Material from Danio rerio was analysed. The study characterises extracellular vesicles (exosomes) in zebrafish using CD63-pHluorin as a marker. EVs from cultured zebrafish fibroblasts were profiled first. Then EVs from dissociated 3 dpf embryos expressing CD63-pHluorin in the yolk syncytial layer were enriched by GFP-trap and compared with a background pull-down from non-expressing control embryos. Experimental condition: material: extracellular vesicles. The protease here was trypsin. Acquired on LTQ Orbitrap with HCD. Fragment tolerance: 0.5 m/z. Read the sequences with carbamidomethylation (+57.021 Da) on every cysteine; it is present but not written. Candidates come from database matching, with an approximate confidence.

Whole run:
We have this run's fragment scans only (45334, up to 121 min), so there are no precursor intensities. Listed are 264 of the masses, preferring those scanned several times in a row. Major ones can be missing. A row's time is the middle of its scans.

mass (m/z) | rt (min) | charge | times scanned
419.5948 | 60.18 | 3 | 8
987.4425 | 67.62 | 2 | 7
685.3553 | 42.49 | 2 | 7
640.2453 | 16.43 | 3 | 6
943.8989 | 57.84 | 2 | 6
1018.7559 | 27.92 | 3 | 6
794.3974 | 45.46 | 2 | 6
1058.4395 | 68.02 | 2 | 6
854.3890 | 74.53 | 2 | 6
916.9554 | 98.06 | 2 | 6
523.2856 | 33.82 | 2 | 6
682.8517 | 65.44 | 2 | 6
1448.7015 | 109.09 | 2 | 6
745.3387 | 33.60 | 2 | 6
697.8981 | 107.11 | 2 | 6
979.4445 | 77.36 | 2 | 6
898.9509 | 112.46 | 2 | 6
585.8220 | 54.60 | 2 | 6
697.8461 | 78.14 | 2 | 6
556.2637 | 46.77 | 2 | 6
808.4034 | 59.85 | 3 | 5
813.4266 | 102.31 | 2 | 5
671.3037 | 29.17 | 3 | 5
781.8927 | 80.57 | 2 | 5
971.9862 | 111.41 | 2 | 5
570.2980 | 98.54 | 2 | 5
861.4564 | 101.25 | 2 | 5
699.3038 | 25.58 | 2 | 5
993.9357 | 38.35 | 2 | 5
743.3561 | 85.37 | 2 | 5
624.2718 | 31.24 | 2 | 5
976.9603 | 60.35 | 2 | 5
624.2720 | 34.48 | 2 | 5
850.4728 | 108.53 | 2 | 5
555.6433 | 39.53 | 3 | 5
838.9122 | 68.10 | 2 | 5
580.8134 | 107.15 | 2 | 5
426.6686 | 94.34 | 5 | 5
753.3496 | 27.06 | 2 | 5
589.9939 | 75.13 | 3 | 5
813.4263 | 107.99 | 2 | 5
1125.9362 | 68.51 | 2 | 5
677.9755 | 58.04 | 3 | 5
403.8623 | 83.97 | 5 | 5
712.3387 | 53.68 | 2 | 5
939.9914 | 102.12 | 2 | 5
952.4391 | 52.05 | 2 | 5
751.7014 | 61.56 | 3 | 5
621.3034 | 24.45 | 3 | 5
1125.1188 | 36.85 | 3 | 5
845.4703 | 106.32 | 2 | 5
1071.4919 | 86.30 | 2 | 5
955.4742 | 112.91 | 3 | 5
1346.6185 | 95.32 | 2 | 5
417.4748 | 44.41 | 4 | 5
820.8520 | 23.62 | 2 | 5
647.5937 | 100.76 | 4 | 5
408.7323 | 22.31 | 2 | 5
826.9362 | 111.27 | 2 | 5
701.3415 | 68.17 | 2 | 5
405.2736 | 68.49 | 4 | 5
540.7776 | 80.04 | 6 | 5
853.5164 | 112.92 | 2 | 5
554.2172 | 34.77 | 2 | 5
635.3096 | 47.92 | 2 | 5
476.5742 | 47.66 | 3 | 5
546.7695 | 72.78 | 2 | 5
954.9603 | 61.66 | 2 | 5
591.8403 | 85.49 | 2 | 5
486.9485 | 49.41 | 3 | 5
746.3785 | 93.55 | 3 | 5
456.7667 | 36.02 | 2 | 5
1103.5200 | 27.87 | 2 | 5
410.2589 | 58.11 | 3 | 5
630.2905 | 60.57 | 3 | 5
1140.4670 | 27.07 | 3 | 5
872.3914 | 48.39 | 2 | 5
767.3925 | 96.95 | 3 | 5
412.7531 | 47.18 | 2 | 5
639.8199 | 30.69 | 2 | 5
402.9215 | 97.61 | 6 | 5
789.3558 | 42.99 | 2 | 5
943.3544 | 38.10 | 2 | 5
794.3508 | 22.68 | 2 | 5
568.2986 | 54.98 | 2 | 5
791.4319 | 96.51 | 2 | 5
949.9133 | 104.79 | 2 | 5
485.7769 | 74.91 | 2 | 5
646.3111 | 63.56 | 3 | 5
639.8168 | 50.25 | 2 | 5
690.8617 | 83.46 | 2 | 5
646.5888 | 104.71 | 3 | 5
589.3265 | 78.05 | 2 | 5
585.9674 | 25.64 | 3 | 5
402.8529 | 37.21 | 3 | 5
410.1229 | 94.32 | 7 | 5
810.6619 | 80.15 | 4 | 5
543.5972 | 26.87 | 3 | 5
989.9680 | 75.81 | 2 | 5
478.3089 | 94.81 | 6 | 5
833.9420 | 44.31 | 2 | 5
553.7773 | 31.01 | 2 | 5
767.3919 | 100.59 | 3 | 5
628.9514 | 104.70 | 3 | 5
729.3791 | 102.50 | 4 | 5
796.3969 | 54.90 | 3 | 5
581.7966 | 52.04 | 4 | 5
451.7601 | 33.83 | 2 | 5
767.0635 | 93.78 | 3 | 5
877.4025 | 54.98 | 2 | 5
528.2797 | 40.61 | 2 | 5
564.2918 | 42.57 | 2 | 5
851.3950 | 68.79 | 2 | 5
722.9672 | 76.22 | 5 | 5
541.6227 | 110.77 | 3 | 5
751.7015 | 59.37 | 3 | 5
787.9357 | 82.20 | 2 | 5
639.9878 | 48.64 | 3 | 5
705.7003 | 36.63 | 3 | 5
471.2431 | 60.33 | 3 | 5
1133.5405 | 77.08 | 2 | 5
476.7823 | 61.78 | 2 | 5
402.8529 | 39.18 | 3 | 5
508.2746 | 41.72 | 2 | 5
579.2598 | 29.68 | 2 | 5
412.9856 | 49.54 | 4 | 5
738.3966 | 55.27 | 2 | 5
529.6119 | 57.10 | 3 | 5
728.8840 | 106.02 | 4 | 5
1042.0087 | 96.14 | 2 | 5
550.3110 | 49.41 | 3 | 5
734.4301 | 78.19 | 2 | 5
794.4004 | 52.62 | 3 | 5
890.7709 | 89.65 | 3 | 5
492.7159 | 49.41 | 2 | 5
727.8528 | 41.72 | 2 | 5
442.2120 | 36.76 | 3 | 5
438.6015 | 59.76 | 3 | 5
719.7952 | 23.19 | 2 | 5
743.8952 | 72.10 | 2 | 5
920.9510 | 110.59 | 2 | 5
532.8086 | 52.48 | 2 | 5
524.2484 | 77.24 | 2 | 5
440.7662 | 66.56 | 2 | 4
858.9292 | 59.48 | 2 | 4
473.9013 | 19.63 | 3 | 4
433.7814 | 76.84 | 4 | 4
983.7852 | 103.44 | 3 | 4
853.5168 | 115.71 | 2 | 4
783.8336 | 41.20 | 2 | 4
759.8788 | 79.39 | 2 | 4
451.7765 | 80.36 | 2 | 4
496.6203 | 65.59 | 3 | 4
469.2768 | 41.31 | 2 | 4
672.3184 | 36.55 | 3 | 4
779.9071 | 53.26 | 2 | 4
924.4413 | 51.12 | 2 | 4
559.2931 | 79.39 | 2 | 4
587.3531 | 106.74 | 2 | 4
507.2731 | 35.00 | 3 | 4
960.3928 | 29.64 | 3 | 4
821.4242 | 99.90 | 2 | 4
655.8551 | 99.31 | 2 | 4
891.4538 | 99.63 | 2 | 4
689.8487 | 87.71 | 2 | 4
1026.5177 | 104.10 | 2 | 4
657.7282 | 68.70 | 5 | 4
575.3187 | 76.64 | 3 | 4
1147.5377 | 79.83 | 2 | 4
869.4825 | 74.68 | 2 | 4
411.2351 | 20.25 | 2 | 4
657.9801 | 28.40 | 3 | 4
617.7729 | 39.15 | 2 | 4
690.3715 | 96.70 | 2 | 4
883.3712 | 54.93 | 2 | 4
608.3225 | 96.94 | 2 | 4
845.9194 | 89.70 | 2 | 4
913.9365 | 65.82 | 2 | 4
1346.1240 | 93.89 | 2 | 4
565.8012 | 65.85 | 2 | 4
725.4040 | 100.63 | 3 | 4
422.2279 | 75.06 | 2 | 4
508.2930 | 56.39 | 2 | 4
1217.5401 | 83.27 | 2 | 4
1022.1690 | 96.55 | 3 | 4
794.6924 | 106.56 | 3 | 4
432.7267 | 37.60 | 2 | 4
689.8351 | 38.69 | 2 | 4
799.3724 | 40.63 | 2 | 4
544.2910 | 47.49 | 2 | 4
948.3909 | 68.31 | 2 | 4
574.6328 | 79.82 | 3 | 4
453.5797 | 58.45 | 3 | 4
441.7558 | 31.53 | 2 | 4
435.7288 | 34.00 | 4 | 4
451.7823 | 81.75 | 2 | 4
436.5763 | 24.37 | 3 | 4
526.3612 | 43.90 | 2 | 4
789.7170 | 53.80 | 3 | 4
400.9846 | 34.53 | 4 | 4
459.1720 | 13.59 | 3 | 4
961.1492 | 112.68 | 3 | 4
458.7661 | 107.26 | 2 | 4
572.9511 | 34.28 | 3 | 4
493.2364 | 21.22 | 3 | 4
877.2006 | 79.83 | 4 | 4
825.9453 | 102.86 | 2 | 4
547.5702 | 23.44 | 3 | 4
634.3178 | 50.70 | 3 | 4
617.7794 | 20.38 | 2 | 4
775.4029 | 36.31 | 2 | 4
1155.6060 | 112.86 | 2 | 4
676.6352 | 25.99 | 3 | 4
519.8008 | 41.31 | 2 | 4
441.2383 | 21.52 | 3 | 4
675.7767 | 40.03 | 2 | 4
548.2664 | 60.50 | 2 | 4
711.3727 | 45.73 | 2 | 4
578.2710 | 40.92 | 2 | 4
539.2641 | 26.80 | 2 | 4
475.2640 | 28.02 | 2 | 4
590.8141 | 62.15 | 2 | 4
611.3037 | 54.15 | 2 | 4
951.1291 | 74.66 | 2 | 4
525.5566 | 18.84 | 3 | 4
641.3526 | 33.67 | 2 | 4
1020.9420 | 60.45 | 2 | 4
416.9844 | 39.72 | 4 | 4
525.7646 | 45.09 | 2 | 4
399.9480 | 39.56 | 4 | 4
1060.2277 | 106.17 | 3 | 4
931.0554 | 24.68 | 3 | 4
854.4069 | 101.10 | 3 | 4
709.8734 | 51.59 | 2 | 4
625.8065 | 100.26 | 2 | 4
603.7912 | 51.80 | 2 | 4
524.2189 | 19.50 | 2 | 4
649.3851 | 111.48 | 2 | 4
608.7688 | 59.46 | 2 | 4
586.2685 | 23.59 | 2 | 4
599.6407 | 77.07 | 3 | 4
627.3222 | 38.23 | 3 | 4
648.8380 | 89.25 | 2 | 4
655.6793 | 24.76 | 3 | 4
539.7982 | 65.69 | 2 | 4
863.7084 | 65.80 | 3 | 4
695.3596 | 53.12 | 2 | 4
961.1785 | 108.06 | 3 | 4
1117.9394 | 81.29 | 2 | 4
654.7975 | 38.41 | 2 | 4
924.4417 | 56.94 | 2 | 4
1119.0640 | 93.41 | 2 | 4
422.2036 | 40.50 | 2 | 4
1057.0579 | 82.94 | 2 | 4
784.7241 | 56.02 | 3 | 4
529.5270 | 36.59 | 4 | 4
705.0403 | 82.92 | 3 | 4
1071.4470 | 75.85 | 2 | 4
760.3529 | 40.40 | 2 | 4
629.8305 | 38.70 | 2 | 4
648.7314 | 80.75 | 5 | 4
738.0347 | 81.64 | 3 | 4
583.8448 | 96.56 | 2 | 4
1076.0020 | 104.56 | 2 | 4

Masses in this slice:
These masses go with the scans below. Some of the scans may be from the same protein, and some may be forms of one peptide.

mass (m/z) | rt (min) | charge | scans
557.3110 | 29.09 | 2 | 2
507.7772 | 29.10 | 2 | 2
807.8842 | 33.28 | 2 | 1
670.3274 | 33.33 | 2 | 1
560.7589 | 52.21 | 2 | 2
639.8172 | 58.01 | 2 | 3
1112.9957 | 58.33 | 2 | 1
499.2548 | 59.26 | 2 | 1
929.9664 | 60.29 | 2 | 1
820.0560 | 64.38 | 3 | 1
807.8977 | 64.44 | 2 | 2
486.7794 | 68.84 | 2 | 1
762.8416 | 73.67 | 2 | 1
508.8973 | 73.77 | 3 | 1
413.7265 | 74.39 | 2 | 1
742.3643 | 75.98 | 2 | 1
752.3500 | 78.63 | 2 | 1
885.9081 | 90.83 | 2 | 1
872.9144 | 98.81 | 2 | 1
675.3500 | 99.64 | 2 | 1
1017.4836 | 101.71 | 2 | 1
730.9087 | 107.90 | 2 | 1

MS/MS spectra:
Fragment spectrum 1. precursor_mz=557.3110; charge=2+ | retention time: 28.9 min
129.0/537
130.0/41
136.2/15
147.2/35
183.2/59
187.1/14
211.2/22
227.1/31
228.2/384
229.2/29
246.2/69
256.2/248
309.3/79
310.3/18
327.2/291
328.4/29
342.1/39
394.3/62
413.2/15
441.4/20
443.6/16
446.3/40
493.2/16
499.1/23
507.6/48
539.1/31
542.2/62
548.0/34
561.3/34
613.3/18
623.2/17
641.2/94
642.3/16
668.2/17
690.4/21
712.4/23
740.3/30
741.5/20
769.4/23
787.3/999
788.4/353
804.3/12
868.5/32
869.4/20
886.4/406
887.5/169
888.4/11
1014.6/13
Leading candidate: VKVPEDAEVK
Posterior probability: 0.99
Lower-ranked matches: n/a
Protein: Solute carrier family 3 member 2a (slc3a2a, F1QSI9)
Fragment assignments: 147.2 is y(1), 246.2 is y(2), 446.3 is y(4), 561.3 is y(5), 690.4 is y(6), 787.3 is y(7), 394.3 is y(7)²⁺, 886.4 is y(8), 228.2 is b(2), 327.2 is b(3), 129.0 is y(1)-H2O, 769.4 is y(7)-H2O, 211.2 is b(2)-NH3, 309.3 is b(3)-H2O, 788.4 is y(7) M+1, 887.5 is y(8) M+1

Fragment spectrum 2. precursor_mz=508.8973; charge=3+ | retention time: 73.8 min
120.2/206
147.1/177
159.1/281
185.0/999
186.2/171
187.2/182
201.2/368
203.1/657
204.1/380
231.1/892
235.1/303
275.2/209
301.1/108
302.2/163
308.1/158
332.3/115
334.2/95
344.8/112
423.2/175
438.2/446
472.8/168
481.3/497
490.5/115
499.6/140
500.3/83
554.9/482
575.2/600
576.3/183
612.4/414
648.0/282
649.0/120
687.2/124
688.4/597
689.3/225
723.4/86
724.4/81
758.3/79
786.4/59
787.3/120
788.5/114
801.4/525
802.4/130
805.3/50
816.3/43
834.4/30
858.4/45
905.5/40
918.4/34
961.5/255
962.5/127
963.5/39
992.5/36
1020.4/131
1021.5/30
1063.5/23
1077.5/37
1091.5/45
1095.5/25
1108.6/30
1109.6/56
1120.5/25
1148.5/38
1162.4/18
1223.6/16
Leading candidate: DDADFCIIHYAGK
Posterior probability: 0.99
Lower-ranked matches: n/a
Protein: Myosin-9a isoform X1 (myh9a, A0A8M2BD16)
Fragment assignments: 147.1 is y(1), 204.1 is y(2), 275.2 is y(3), 438.2 is y(4), 575.2 is y(5), 688.4 is y(6), 344.8 is y(6)²⁺, 801.4 is y(7), 961.5 is y(8), 481.3 is y(8)²⁺, 1108.6 is y(9), 554.9 is y(9)²⁺, 1223.6 is y(10), 612.4 is y(10)²⁺, 648.0 is y(11)²⁺, 231.1 is b(2), 302.2 is b(3), 187.2 is y(2)-NH3, 1091.5 is y(9)-NH3, 203.1 is a(2), 120.2 is imm. F, 576.3 is y(5) M+1, 689.3 is y(6) M+1, 802.4 is y(7) M+1, 962.5 is y(8) M+1

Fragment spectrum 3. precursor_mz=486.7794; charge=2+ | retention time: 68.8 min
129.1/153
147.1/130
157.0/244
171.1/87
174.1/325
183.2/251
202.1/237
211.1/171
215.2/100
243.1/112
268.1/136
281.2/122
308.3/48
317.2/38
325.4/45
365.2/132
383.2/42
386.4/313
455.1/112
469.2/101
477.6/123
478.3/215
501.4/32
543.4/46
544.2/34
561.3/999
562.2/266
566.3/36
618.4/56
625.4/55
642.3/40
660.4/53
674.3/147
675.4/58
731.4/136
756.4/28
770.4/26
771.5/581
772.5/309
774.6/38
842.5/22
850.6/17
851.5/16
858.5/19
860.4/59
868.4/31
Leading candidate: NSPLPVAFK
Posterior probability: 0.99
Lower-ranked matches: n/a
Protein: High affinity cationic amino acid transporter 1 isoform X1 (slc7a1a, A0A2R8QFJ7)
Fragment assignments: 147.1 is y(1), 365.2 is y(3), 561.3 is y(5), 674.3 is y(6), 771.5 is y(7), 386.4 is y(7)²⁺, 858.5 is y(8), 202.1 is b(2), 129.1 is y(1)-H2O, 543.4 is y(5)-H2O, 174.1 is a(2), 281.2 is y(5)²⁺ or b(3)-H2O, 477.6 is precursor-H2O²⁺, 562.2 is y(5) M+1, 675.4 is y(6) M+1, 772.5 is y(7) M+1

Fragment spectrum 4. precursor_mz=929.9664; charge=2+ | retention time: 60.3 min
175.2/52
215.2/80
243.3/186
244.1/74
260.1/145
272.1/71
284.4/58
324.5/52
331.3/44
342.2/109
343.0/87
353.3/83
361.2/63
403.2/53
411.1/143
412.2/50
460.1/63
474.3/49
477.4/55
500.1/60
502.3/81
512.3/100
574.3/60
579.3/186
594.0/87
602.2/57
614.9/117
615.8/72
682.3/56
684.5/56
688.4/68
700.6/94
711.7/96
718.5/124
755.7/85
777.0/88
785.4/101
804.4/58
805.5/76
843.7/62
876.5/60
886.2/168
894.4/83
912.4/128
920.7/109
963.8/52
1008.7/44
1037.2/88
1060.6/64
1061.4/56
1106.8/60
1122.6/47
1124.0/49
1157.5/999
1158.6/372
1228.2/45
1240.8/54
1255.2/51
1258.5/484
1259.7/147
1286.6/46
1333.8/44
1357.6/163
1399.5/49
Leading candidate: EIVCVTPPSASGSGPSSVK
Posterior probability: 0.99
Lower-ranked matches: n/a
Protein: Plexin A3 (plxna3, B0S5N4)
Fragment assignments: 574.3 is y(6), 718.5 is y(8), 805.5 is y(9), 876.5 is y(10), 1060.6 is y(12), 1157.5 is y(13), 579.3 is y(13)²⁺, 1258.5 is y(14), 1357.6 is y(15), 243.3 is b(2), 342.2 is b(3), 502.3 is b(4), 500.1 is y(5)-NH3, 215.2 is a(2), 474.3 is a(4), 920.7 is precursor-H2O²⁺, 1158.6 is y(13) M+1, 1259.7 is y(14) M+1

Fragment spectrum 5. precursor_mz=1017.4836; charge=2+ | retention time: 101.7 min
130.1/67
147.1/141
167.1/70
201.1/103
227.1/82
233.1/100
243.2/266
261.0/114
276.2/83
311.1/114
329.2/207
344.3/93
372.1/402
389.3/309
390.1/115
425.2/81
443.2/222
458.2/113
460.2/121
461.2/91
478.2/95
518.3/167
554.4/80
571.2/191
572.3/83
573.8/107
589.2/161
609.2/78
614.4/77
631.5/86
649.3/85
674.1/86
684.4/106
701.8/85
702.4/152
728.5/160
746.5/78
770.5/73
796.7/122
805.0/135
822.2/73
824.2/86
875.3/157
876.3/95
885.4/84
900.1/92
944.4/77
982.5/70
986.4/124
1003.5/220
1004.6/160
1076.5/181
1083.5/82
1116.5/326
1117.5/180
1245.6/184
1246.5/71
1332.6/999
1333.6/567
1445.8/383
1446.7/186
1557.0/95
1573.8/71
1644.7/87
Leading candidate: EMEAQISELQEDLELEK
Posterior probability: 0.99
Lower-ranked matches: n/a
Protein: Myosin-9a isoform X1 (myh9a, A0A8M2BD16)
Fragment assignments: 147.1 is y(1), 276.2 is y(2), 389.3 is y(3), 518.3 is y(4), 631.5 is y(5), 746.5 is y(6), 875.3 is y(7), 1003.5 is y(8), 1116.5 is y(9), 1245.6 is y(10), 1332.6 is y(11), 1445.8 is y(12), 1573.8 is y(13), 1644.7 is y(14), 261.0 is b(2), 390.1 is b(3), 589.2 is b(5), 702.4 is b(6), 130.1 is y(1)-NH3, 614.4 is y(5)-NH3, 986.4 is y(8)-NH3, 243.2 is b(2)-H2O, 372.1 is b(3)-H2O, 443.2 is b(4)-H2O, 571.2 is b(5)-H2O, 684.4 is b(6)-H2O, 233.1 is a(2), 572.3 is b(5)-H2O M+1, 876.3 is y(7) M+1, 1004.6 is y(8) M+1, 1117.5 is y(9) M+1, 1246.5 is y(10) M+1, 1333.6 is y(11) M+1, 1446.7 is y(12) M+1

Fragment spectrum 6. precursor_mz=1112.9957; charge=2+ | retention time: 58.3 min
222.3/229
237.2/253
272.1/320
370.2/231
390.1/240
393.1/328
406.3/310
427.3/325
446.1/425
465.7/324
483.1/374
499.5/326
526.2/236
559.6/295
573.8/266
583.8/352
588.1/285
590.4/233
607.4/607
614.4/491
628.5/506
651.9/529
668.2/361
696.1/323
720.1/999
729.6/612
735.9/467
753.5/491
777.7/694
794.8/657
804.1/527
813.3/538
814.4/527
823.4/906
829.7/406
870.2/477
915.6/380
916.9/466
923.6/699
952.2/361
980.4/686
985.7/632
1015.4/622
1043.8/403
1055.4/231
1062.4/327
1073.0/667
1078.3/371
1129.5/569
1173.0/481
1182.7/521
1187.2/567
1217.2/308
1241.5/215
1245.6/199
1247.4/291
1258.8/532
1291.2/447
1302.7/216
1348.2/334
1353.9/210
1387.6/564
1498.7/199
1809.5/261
Leading candidate: TYTNTEQEEGEESLGDAVPR
Posterior probability: 0.90
Lower-ranked matches: n/a
Protein: Multidrug resistance-associated protein 1 (abcc1, A0A0R4IC81)
Fragment assignments: 272.1 is y(2), 614.4 is y(6), 1129.5 is y(11), 1258.8 is y(12), 1387.6 is y(13), 1055.4 is y(10)-NH3, 1241.5 is y(12)-NH3, 237.2 is a(2), 1498.7 is b(13) or y(14)-NH3

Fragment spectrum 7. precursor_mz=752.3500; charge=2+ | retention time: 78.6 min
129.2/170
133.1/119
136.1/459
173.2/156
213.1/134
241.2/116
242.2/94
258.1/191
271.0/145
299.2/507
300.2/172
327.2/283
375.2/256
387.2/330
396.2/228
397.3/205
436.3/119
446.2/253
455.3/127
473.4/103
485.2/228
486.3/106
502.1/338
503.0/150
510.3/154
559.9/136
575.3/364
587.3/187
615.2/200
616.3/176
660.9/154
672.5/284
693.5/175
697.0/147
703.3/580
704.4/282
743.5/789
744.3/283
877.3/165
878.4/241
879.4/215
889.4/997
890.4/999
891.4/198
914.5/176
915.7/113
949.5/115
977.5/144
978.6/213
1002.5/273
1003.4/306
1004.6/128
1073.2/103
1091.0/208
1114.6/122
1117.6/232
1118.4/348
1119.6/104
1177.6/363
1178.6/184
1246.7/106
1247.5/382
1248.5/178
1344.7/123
Leading candidate: CPEDIWQEASIR
Posterior probability: 0.99
Lower-ranked matches: n/a
Protein: Cation/H+ exchanger protein 1 (cax1, Q5RH62)
Fragment assignments: 375.2 is y(3), 446.2 is y(4), 575.3 is y(5), 703.3 is y(6), 889.4 is y(7), 1002.5 is y(8), 1117.6 is y(9), 1246.7 is y(10), 672.5 is y(11)²⁺, 258.1 is b(2), 387.2 is b(3), 502.1 is b(4), 615.2 is b(5), 133.1 is a(1), 587.3 is a(5), 743.5 is precursor-H2O²⁺, 503.0 is b(4) M+1, 704.4 is y(6) M+1

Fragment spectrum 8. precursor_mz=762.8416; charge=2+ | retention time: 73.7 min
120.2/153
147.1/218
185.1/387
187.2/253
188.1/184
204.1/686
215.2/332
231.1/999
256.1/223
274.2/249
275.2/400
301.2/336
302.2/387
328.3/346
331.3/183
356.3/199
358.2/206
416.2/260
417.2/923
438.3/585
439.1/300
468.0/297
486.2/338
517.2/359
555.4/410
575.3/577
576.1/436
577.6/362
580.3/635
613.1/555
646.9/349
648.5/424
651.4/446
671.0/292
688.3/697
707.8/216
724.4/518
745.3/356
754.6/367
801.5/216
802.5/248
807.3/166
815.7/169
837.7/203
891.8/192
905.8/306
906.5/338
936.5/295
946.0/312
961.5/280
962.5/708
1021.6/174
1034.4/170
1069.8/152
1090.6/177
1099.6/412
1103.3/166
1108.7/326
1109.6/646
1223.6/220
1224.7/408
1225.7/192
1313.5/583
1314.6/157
The same neutral mass as scan 2, in a different charge state and at about the same time. Recurring here: that scan's y(3), y(4), y(5), y(6), y(7), y(8), y(9) and y(10).
Leading candidate: DDADFCIIHYAGK
Posterior probability: 0.99
Lower-ranked matches: n/a
Protein: Myosin-9a isoform X1 (myh9a, A0A8M2BD16)
Fragment assignments: 147.1 is y(1), 204.1 is y(2), 275.2 is y(3), 438.3 is y(4), 575.3 is y(5), 688.3 is y(6), 801.5 is y(7), 961.5 is y(8), 1108.7 is y(9), 1223.6 is y(10), 231.1 is b(2), 302.2 is b(3), 417.2 is b(4), 724.4 is b(6), 187.2 is y(2)-NH3, 1090.6 is y(9)-H2O, 274.2 is a(3), 120.2 is imm. F

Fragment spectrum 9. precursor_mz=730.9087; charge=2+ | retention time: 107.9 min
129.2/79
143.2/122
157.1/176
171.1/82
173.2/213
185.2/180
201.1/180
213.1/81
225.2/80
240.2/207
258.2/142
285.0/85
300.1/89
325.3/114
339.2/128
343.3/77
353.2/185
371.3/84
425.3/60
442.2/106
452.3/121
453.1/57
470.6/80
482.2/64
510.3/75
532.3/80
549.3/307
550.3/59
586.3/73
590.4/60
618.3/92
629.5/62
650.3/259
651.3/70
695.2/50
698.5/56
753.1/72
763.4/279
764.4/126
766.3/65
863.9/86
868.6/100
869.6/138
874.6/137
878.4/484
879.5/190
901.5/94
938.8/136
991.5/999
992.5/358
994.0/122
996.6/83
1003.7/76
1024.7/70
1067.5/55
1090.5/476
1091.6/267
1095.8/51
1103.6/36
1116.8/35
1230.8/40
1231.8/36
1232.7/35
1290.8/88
Leading candidate: GISIVLDLTPNYR
Posterior probability: 0.99
Lower-ranked matches: n/a
Protein: Solute carrier family 3 member 2a (slc3a2a, F1QSI9)
Fragment assignments: 549.3 is y(4), 650.3 is y(5), 763.4 is y(6), 878.4 is y(7), 991.5 is y(8), 1090.5 is y(9), 1290.8 is y(11), 171.1 is b(2), 258.2 is b(3), 371.3 is b(4), 698.5 is b(7), 157.1 is y(1)-H2O, 532.3 is y(4)-NH3, 240.2 is b(3)-H2O, 353.2 is b(4)-H2O, 143.2 is a(2), 343.3 is a(4), 442.2 is a(5), 452.3 is y(3) or b(5)-H2O, 550.3 is y(4) M+1, 651.3 is y(5) M+1, 764.4 is y(6) M+1, 879.5 is y(7) M+1, 992.5 is y(8) M+1, 1091.6 is y(9) M+1

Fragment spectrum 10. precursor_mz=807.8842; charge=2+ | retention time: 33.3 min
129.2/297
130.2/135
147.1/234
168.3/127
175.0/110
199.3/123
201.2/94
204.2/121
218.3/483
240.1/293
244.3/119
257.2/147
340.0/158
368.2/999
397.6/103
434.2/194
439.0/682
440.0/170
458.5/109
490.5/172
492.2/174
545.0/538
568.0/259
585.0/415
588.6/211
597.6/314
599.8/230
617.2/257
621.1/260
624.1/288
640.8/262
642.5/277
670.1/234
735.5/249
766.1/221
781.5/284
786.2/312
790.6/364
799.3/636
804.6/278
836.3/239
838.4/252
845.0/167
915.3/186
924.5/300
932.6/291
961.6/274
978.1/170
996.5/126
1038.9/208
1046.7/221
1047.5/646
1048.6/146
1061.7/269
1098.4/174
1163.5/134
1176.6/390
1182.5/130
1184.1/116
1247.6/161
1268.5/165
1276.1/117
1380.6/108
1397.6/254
Leading candidate: (-17.03)-QQQAEDQLKESEAK
Posterior probability: 0.99
Lower-ranked matches: n/a
Protein: Myosin-9a isoform X1 (myh9a, A0A8M2BD16)
Fragment assignments: 147.1 is y(1), 218.3 is y(2), 434.2 is y(4), 804.6 is y(7), 932.6 is y(8), 1047.5 is y(9), 1176.6 is y(10), 1247.6 is y(11), 240.1 is b(2), 368.2 is b(3), 439.0 is b(4), 924.5 is b(8), 1268.5 is b(11), 1397.6 is b(12), 129.2 is y(1)-H2O, 201.2 is y(2)-NH3, 1163.5 is b(10)-H2O, 1380.6 is b(12)-NH3, 340.0 is a(3), 799.3 is precursor-H2O²⁺, 440.0 is b(4) M+1, 1048.6 is y(9) M+1

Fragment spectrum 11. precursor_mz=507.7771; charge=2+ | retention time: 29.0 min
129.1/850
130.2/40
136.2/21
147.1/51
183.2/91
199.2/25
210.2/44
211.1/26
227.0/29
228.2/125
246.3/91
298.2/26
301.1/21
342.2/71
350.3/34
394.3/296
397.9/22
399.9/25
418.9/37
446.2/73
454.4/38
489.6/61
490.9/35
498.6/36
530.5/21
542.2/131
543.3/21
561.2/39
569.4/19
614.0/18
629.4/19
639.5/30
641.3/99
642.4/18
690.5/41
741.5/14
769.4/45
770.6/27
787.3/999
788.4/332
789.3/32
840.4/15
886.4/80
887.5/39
Against scan 1, this peptide measures about 99.07 Da lighter. Shared peaks include that scan's y(1), y(2), y(4), y(5), y(7), y(7)²⁺ and y(8). Moved by the same mass: scan 1's b(3) to 228.2 (b(2) here).
Leading candidate: KVPEDAEVK
Posterior probability: 0.99
Lower-ranked matches: n/a
Protein: Solute carrier family 3 member 2a (slc3a2a, F1QSI9)
Fragment assignments: 147.1 is y(1), 246.3 is y(2), 446.2 is y(4), 561.2 is y(5), 787.3 is y(7), 394.3 is y(7)²⁺, 886.4 is y(8), 228.2 is b(2), 454.4 is b(4), 569.4 is b(5), 129.1 is y(1)-H2O, 210.2 is b(2)-H2O, 788.4 is y(7) M+1, 887.5 is y(8) M+1

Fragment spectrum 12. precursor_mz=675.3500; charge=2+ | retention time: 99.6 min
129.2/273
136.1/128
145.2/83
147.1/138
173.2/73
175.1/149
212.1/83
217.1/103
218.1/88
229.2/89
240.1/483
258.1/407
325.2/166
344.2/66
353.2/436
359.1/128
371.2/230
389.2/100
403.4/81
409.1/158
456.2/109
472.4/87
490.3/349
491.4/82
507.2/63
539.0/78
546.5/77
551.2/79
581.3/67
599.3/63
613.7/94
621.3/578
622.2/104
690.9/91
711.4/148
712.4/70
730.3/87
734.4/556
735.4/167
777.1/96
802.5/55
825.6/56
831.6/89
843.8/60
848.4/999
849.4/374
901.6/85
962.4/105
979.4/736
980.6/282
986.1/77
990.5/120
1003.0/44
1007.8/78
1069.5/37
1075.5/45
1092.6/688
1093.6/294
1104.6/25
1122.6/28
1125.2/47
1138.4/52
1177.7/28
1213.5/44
Leading candidate: EQLMNLMTTLR
Posterior probability: 0.99
Lower-ranked matches: n/a
Protein: Myosin-9a isoform X1 (myh9a, A0A8M2BD16)
Fragment assignments: 175.1 is y(1), 389.2 is y(3), 490.3 is y(4), 621.3 is y(5), 734.4 is y(6), 848.4 is y(7), 979.4 is y(8), 1092.6 is y(9), 258.1 is b(2), 371.2 is b(3), 962.4 is y(8)-NH3, 1075.5 is y(9)-NH3, 240.1 is b(2)-H2O, 353.2 is b(3)-H2O, 599.3 is b(5)-NH3, 711.4 is b(6)-H2O, 491.4 is y(4) M+1, 622.2 is y(5) M+1, 735.4 is y(6) M+1, 849.4 is y(7) M+1, 980.6 is y(8) M+1, 1093.6 is y(9) M+1

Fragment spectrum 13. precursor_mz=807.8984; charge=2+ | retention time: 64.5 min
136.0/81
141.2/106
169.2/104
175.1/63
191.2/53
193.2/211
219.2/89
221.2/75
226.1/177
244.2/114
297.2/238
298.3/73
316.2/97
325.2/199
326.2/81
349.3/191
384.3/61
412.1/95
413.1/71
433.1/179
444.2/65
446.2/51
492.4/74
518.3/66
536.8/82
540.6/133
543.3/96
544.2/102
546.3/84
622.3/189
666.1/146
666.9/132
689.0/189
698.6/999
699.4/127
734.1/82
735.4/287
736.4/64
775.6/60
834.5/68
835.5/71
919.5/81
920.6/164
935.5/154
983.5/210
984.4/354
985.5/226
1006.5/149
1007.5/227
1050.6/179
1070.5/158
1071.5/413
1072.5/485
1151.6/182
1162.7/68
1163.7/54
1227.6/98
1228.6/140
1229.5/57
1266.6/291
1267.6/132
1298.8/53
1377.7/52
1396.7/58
Leading candidate: GYQDTDTVLSSVTTK
Posterior probability: 0.99
Lower-ranked matches: n/a
Protein: P2X purinoceptor 4a (p2rx4a, F8W463)
Fragment assignments: 622.3 is y(6), 735.4 is y(7), 834.5 is y(8), 935.5 is y(9), 1050.6 is y(10), 1151.6 is y(11), 221.2 is b(2), 518.3 is y(5)-NH3, 1377.7 is y(13)-NH3, 689.0 is y(13)-H2O²⁺, 446.2 is b(4)-H2O, 193.2 is a(2), 349.3 is y(3) or b(3), 1266.6 is y(12) or b(12), 136.0 is imm. Y, 736.4 is y(7) M+1

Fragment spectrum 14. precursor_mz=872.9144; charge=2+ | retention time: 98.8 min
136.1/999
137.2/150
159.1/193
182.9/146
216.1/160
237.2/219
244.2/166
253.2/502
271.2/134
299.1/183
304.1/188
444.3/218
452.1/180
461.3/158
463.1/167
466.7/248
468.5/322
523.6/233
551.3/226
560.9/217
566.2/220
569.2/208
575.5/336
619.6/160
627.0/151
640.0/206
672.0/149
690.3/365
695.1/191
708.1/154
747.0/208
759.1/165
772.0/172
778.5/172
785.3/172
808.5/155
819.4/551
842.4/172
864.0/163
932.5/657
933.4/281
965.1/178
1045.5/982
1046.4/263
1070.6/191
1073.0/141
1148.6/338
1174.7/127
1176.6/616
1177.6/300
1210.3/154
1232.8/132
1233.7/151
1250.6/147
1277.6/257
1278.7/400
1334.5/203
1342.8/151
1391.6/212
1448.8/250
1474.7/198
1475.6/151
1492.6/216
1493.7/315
Leading candidate: SRDPAYELLMTGGTYA
Posterior probability: 0.99
Lower-ranked matches: n/a
Protein: Tetraspanin (tspan3a, Q4V915)
Fragment assignments: 253.2 is y(2), 569.2 is y(6), 244.2 is b(2), 690.3 is b(6), 819.4 is b(7), 932.5 is b(8), 466.7 is b(8)²⁺, 1045.5 is b(9), 1176.6 is b(10), 1277.6 is b(11), 1334.5 is b(12), 1391.6 is b(13), 1492.6 is b(14), 747.0 is b(14)²⁺, 551.3 is y(6)-H2O, 1474.7 is b(14)-H2O, 216.1 is a(2), 864.0 is precursor-H2O²⁺, 136.1 is imm. Y, 933.4 is b(8) M+1, 1046.4 is b(9) M+1, 1177.6 is b(10) M+1

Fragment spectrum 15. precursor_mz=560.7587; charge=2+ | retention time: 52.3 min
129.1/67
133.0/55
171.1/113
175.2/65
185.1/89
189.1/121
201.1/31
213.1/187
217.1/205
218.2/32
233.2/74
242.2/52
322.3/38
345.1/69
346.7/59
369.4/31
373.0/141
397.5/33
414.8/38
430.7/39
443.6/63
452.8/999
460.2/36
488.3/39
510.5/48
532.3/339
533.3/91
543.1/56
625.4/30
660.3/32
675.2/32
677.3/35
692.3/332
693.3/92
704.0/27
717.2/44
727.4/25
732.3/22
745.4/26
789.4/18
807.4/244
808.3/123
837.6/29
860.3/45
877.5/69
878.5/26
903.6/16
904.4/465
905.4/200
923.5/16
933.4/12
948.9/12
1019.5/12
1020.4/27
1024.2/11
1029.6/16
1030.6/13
Leading candidate: TDPDCPIFR
Posterior probability: 0.99
Lower-ranked matches: n/a
Protein: P2X purinoceptor 4a (p2rx4a, F8W463)
Fragment assignments: 175.2 is y(1), 322.3 is y(2), 532.3 is y(4), 692.3 is y(5), 346.7 is y(5)²⁺, 807.4 is y(6), 904.4 is y(7), 452.8 is y(7)²⁺, 217.1 is b(2), 675.2 is y(5)-NH3, 789.4 is y(6)-H2O, 189.1 is a(2), 533.3 is y(4) M+1, 693.3 is y(5) M+1, 808.3 is y(6) M+1, 905.4 is y(7) M+1

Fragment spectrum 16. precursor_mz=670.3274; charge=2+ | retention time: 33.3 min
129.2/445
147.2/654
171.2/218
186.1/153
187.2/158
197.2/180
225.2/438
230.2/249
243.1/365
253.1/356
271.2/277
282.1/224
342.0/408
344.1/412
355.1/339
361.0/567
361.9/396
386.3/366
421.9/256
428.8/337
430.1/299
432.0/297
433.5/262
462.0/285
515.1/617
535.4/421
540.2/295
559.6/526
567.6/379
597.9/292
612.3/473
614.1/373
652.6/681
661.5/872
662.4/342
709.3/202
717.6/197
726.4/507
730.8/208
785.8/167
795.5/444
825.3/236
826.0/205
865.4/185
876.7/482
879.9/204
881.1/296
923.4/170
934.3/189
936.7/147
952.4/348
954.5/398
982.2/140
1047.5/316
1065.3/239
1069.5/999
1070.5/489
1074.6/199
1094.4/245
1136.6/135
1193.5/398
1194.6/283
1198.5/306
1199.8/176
Leading candidate: (+42.01)-VEDEVNHSIQK
Posterior probability: 0.85
Lower-ranked matches: other, probability 0.15
Protein: Tetraspanin (tspan3a, Q4V915)
Fragment assignments: 147.2 is y(1), 612.3 is y(5), 726.4 is y(6), 825.3 is y(7), 954.5 is y(8), 1069.5 is y(9), 535.4 is y(9)²⁺, 1198.5 is y(10), 271.2 is b(2), 386.3 is b(3), 515.1 is b(4), 865.4 is b(7), 952.4 is b(8), 1065.3 is b(9), 1193.5 is b(10), 709.3 is y(6)-NH3, 253.1 is b(2)-H2O, 934.3 is b(8)-H2O, 1047.5 is b(9)-H2O, 243.1 is a(2), 661.5 is precursor-H2O²⁺, 1070.5 is y(9) M+1, 1194.6 is b(10) M+1

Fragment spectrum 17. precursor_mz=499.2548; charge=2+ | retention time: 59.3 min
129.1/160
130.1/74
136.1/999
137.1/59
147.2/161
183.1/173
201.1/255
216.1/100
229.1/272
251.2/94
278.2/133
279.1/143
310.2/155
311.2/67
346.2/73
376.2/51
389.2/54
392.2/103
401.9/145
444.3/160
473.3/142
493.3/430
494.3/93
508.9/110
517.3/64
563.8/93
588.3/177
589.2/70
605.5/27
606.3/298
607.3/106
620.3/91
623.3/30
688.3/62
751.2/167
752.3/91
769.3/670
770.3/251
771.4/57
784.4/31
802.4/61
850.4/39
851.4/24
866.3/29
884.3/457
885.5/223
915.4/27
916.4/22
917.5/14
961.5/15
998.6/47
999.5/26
Leading candidate: LDYLSQMK
Posterior probability: 0.99
Lower-ranked matches: n/a
Protein: Solute carrier family 3 member 2a (slc3a2a, F1QSI9)
Fragment assignments: 147.2 is y(1), 278.2 is y(2), 493.3 is y(4), 606.3 is y(5), 769.3 is y(6), 884.3 is y(7), 229.1 is b(2), 392.2 is b(3), 851.4 is b(7), 129.1 is y(1)-H2O, 389.2 is y(3)-NH3, 588.3 is y(5)-H2O, 376.2 is y(6)-H2O²⁺, 866.3 is y(7)-H2O, 201.1 is a(2), 136.1 is imm. Y, 494.3 is y(4) M+1, 607.3 is y(5) M+1, 770.3 is y(6) M+1, 885.5 is y(7) M+1

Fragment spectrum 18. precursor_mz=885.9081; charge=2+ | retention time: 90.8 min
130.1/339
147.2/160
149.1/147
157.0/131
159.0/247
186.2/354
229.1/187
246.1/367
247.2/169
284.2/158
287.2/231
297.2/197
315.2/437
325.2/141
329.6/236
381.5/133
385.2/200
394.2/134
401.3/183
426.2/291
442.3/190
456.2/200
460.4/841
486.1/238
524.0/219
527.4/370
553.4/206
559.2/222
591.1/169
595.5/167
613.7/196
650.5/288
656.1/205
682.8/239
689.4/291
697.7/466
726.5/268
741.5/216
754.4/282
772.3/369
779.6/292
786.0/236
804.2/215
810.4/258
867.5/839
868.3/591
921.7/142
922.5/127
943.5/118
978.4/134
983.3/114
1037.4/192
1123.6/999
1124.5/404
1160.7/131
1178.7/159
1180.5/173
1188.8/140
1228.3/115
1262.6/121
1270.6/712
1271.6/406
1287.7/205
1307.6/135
Leading candidate: EGQWFSNFSEVPTSR
Posterior probability: 0.90
Lower-ranked matches: n/a
Protein: tRNA (cytosine(34)-C(5))-methyltransferase (nsun2, A5PMI3)
Fragment assignments: 460.4 is y(4), 559.2 is y(5), 922.5 is y(8), 1123.6 is y(10), 1270.6 is y(11), 315.2 is b(3), 442.3 is y(4)-H2O, 297.2 is b(3)-H2O, 978.4 is b(8)-H2O, 287.2 is a(3), 1124.5 is y(10) M+1, 1271.6 is y(11) M+1

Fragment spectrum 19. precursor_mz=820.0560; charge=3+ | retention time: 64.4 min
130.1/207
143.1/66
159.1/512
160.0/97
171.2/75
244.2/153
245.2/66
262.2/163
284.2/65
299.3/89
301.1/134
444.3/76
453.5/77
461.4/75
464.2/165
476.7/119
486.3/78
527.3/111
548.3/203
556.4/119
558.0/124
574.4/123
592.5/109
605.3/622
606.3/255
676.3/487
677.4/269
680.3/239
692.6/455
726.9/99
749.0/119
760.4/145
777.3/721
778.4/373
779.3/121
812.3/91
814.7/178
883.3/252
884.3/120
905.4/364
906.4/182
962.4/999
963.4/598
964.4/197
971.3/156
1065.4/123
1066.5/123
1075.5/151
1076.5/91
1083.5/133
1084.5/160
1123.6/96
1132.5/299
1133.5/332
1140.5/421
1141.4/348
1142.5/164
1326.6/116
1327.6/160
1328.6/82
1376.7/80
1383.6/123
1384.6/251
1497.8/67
Leading candidate: LCSGHQEASLGWGLGQTAGSQASR
Posterior probability: 0.99
Lower-ranked matches: n/a
Protein: Solute carrier family 3 member 2a (slc3a2a, F1QSI9)
Fragment assignments: 262.2 is y(2), 461.4 is y(4), 548.3 is y(5), 605.3 is y(6), 676.3 is y(7), 777.3 is y(8), 905.4 is y(9), 962.4 is y(10), 1075.5 is y(11), 1132.5 is y(12), 812.3 is b(7), 883.3 is b(8), 1083.5 is b(10), 1140.5 is b(11), 1326.6 is b(12), 1383.6 is b(13), 692.6 is b(13)²⁺, 749.0 is b(14)²⁺, 760.4 is y(8)-NH3, 558.0 is y(12)-H2O²⁺, 1065.4 is b(10)-H2O, 1133.5 is b(23)-H2O²⁺, 1084.5 is y(22)-NH3²⁺ or y(22)-H2O²⁺, 159.1 is imm. W, 606.3 is y(6) M+1, 677.4 is y(7) M+1, 778.4 is y(8) M+1, 884.3 is b(8) M+1, 906.4 is y(9) M+1, 963.4 is y(10) M+1, 1076.5 is y(11) M+1, 1141.4 is b(11) M+1

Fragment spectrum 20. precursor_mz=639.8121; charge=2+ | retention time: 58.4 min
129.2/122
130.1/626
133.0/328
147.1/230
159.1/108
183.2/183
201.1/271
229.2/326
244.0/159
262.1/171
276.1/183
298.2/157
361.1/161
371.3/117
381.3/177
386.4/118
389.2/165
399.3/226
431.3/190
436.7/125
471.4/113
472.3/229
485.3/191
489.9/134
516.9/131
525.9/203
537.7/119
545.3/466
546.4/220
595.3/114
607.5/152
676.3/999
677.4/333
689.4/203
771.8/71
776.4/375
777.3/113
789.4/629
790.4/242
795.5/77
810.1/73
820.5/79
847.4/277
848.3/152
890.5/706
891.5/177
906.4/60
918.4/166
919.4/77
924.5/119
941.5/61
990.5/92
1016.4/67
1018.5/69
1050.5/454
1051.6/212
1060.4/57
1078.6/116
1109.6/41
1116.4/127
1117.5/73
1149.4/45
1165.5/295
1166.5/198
Leading candidate: ISSTNNGDTELK
Posterior probability: 0.99
Lower-ranked matches: n/a
Protein: Pannexin 1 (panx1a, Q7ZUN0)
Fragment assignments: 147.1 is y(1), 776.4 is y(7), 890.5 is y(8), 1078.6 is y(10), 1165.5 is y(11), 201.1 is b(2), 789.4 is b(8), 129.2 is y(1)-H2O, 130.1 is y(1)-NH3, 472.3 is y(4)-H2O, 1060.4 is y(10)-H2O, 183.2 is b(2)-H2O, 485.3 is b(5)-H2O, 371.3 is b(4)-H2O or y(3)-H2O, 389.2 is b(4) or y(3), 777.3 is y(7) M+1, 790.4 is b(8) M+1, 891.5 is y(8) M+1, 1166.5 is y(11) M+1

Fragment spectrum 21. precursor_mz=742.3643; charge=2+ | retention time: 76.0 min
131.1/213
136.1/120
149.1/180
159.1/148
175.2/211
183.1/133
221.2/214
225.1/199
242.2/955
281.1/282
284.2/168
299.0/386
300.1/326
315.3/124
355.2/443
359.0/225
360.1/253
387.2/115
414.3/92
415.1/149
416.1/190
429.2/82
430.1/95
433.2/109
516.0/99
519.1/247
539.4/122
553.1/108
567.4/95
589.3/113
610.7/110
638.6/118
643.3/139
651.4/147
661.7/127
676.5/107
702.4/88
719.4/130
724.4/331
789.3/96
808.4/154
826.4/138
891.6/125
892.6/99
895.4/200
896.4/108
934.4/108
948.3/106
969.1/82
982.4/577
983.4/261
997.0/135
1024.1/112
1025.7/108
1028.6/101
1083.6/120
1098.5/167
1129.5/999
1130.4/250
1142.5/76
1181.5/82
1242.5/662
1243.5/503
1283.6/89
Leading candidate: LQLFSSSSDCAIR
Posterior probability: 0.99
Lower-ranked matches: n/a
Protein: Transducin beta-like protein 3 (tbl3, Q5U3Q5)
Fragment assignments: 175.2 is y(1), 359.0 is y(3), 519.1 is y(4), 808.4 is y(7), 895.4 is y(8), 982.4 is y(9), 1129.5 is y(10), 1242.5 is y(11), 242.2 is b(2), 355.2 is b(3), 589.3 is b(5), 676.5 is b(6), 225.1 is b(2)-NH3, 896.4 is y(8) M+1, 983.4 is y(9) M+1, 1130.4 is y(10) M+1, 1243.5 is y(11) M+1

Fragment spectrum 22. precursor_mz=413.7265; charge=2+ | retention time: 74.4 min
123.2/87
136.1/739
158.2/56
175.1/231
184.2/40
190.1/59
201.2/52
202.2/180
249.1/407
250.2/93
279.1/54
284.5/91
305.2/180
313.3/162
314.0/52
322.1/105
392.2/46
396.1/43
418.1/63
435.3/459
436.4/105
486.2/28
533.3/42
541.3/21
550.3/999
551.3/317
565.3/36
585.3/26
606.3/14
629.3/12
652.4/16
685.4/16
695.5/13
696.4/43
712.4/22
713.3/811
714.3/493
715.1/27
Leading candidate: unknown

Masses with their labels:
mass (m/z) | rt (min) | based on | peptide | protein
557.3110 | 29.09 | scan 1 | VKVPEDAEVK | slc3a2a
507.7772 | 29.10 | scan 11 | KVPEDAEVK | slc3a2a
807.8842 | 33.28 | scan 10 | (-17.03)-QQQAEDQLKESEAK | myh9a
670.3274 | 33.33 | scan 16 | (+42.01)-VEDEVNHSIQK | tspan3a
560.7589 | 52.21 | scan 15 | TDPDCPIFR | p2rx4a
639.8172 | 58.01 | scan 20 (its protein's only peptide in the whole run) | ISSTNNGDTELK | panx1a (rests on one peptide)
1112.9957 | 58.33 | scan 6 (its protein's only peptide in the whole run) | TYTNTEQEEGEESLGDAVPR | abcc1 (rests on one peptide)
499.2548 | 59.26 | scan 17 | LDYLSQMK | slc3a2a
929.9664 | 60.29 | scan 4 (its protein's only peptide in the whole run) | EIVCVTPPSASGSGPSSVK | plxna3 (rests on one peptide)
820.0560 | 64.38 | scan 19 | LCSGHQEASLGWGLGQTAGSQASR | slc3a2a
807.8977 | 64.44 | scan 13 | GYQDTDTVLSSVTTK | p2rx4a
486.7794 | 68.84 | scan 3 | NSPLPVAFK | slc7a1a
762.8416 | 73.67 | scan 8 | DDADFCIIHYAGK | myh9a
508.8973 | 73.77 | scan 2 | DDADFCIIHYAGK | myh9a
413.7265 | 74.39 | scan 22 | unknown | -
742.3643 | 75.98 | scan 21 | LQLFSSSSDCAIR | tbl3
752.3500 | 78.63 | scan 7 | CPEDIWQEASIR | cax1
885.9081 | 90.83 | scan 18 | EGQWFSNFSEVPTSR | nsun2
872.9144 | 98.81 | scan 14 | SRDPAYELLMTGGTYA | tspan3a
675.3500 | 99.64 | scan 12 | EQLMNLMTTLR | myh9a
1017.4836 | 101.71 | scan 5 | EMEAQISELQEDLELEK | myh9a
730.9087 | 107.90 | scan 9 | GISIVLDLTPNYR | slc3a2a

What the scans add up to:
- Scans 1, 9, 11, 17 and 19: 5 peptides of Solute carrier family 3 member 2a (slc3a2a, F1QSI9). These scans cover residues 38-47, 132-139, 185-197 and 305-328 of its 485 residues.
- Scans 2, 5, 8, 10 and 12: 4 peptides of Myosin-9a isoform X1 (myh9a, A0A8M2BD16). These scans cover residues 569-581, 656-666, 865-878 and 1112-1128 of its 1961 residues.
- Scans 13 and 15: 2 peptides of P2X purinoceptor 4a (p2rx4a, F8W463). These scans cover residues 56-70 and 226-234 of its 389 residues.
- Scans 14 and 16: 2 peptides of Tetraspanin (tspan3a, Q4V915). These scans cover residues 111-121 and 238-253 of its 253 residues.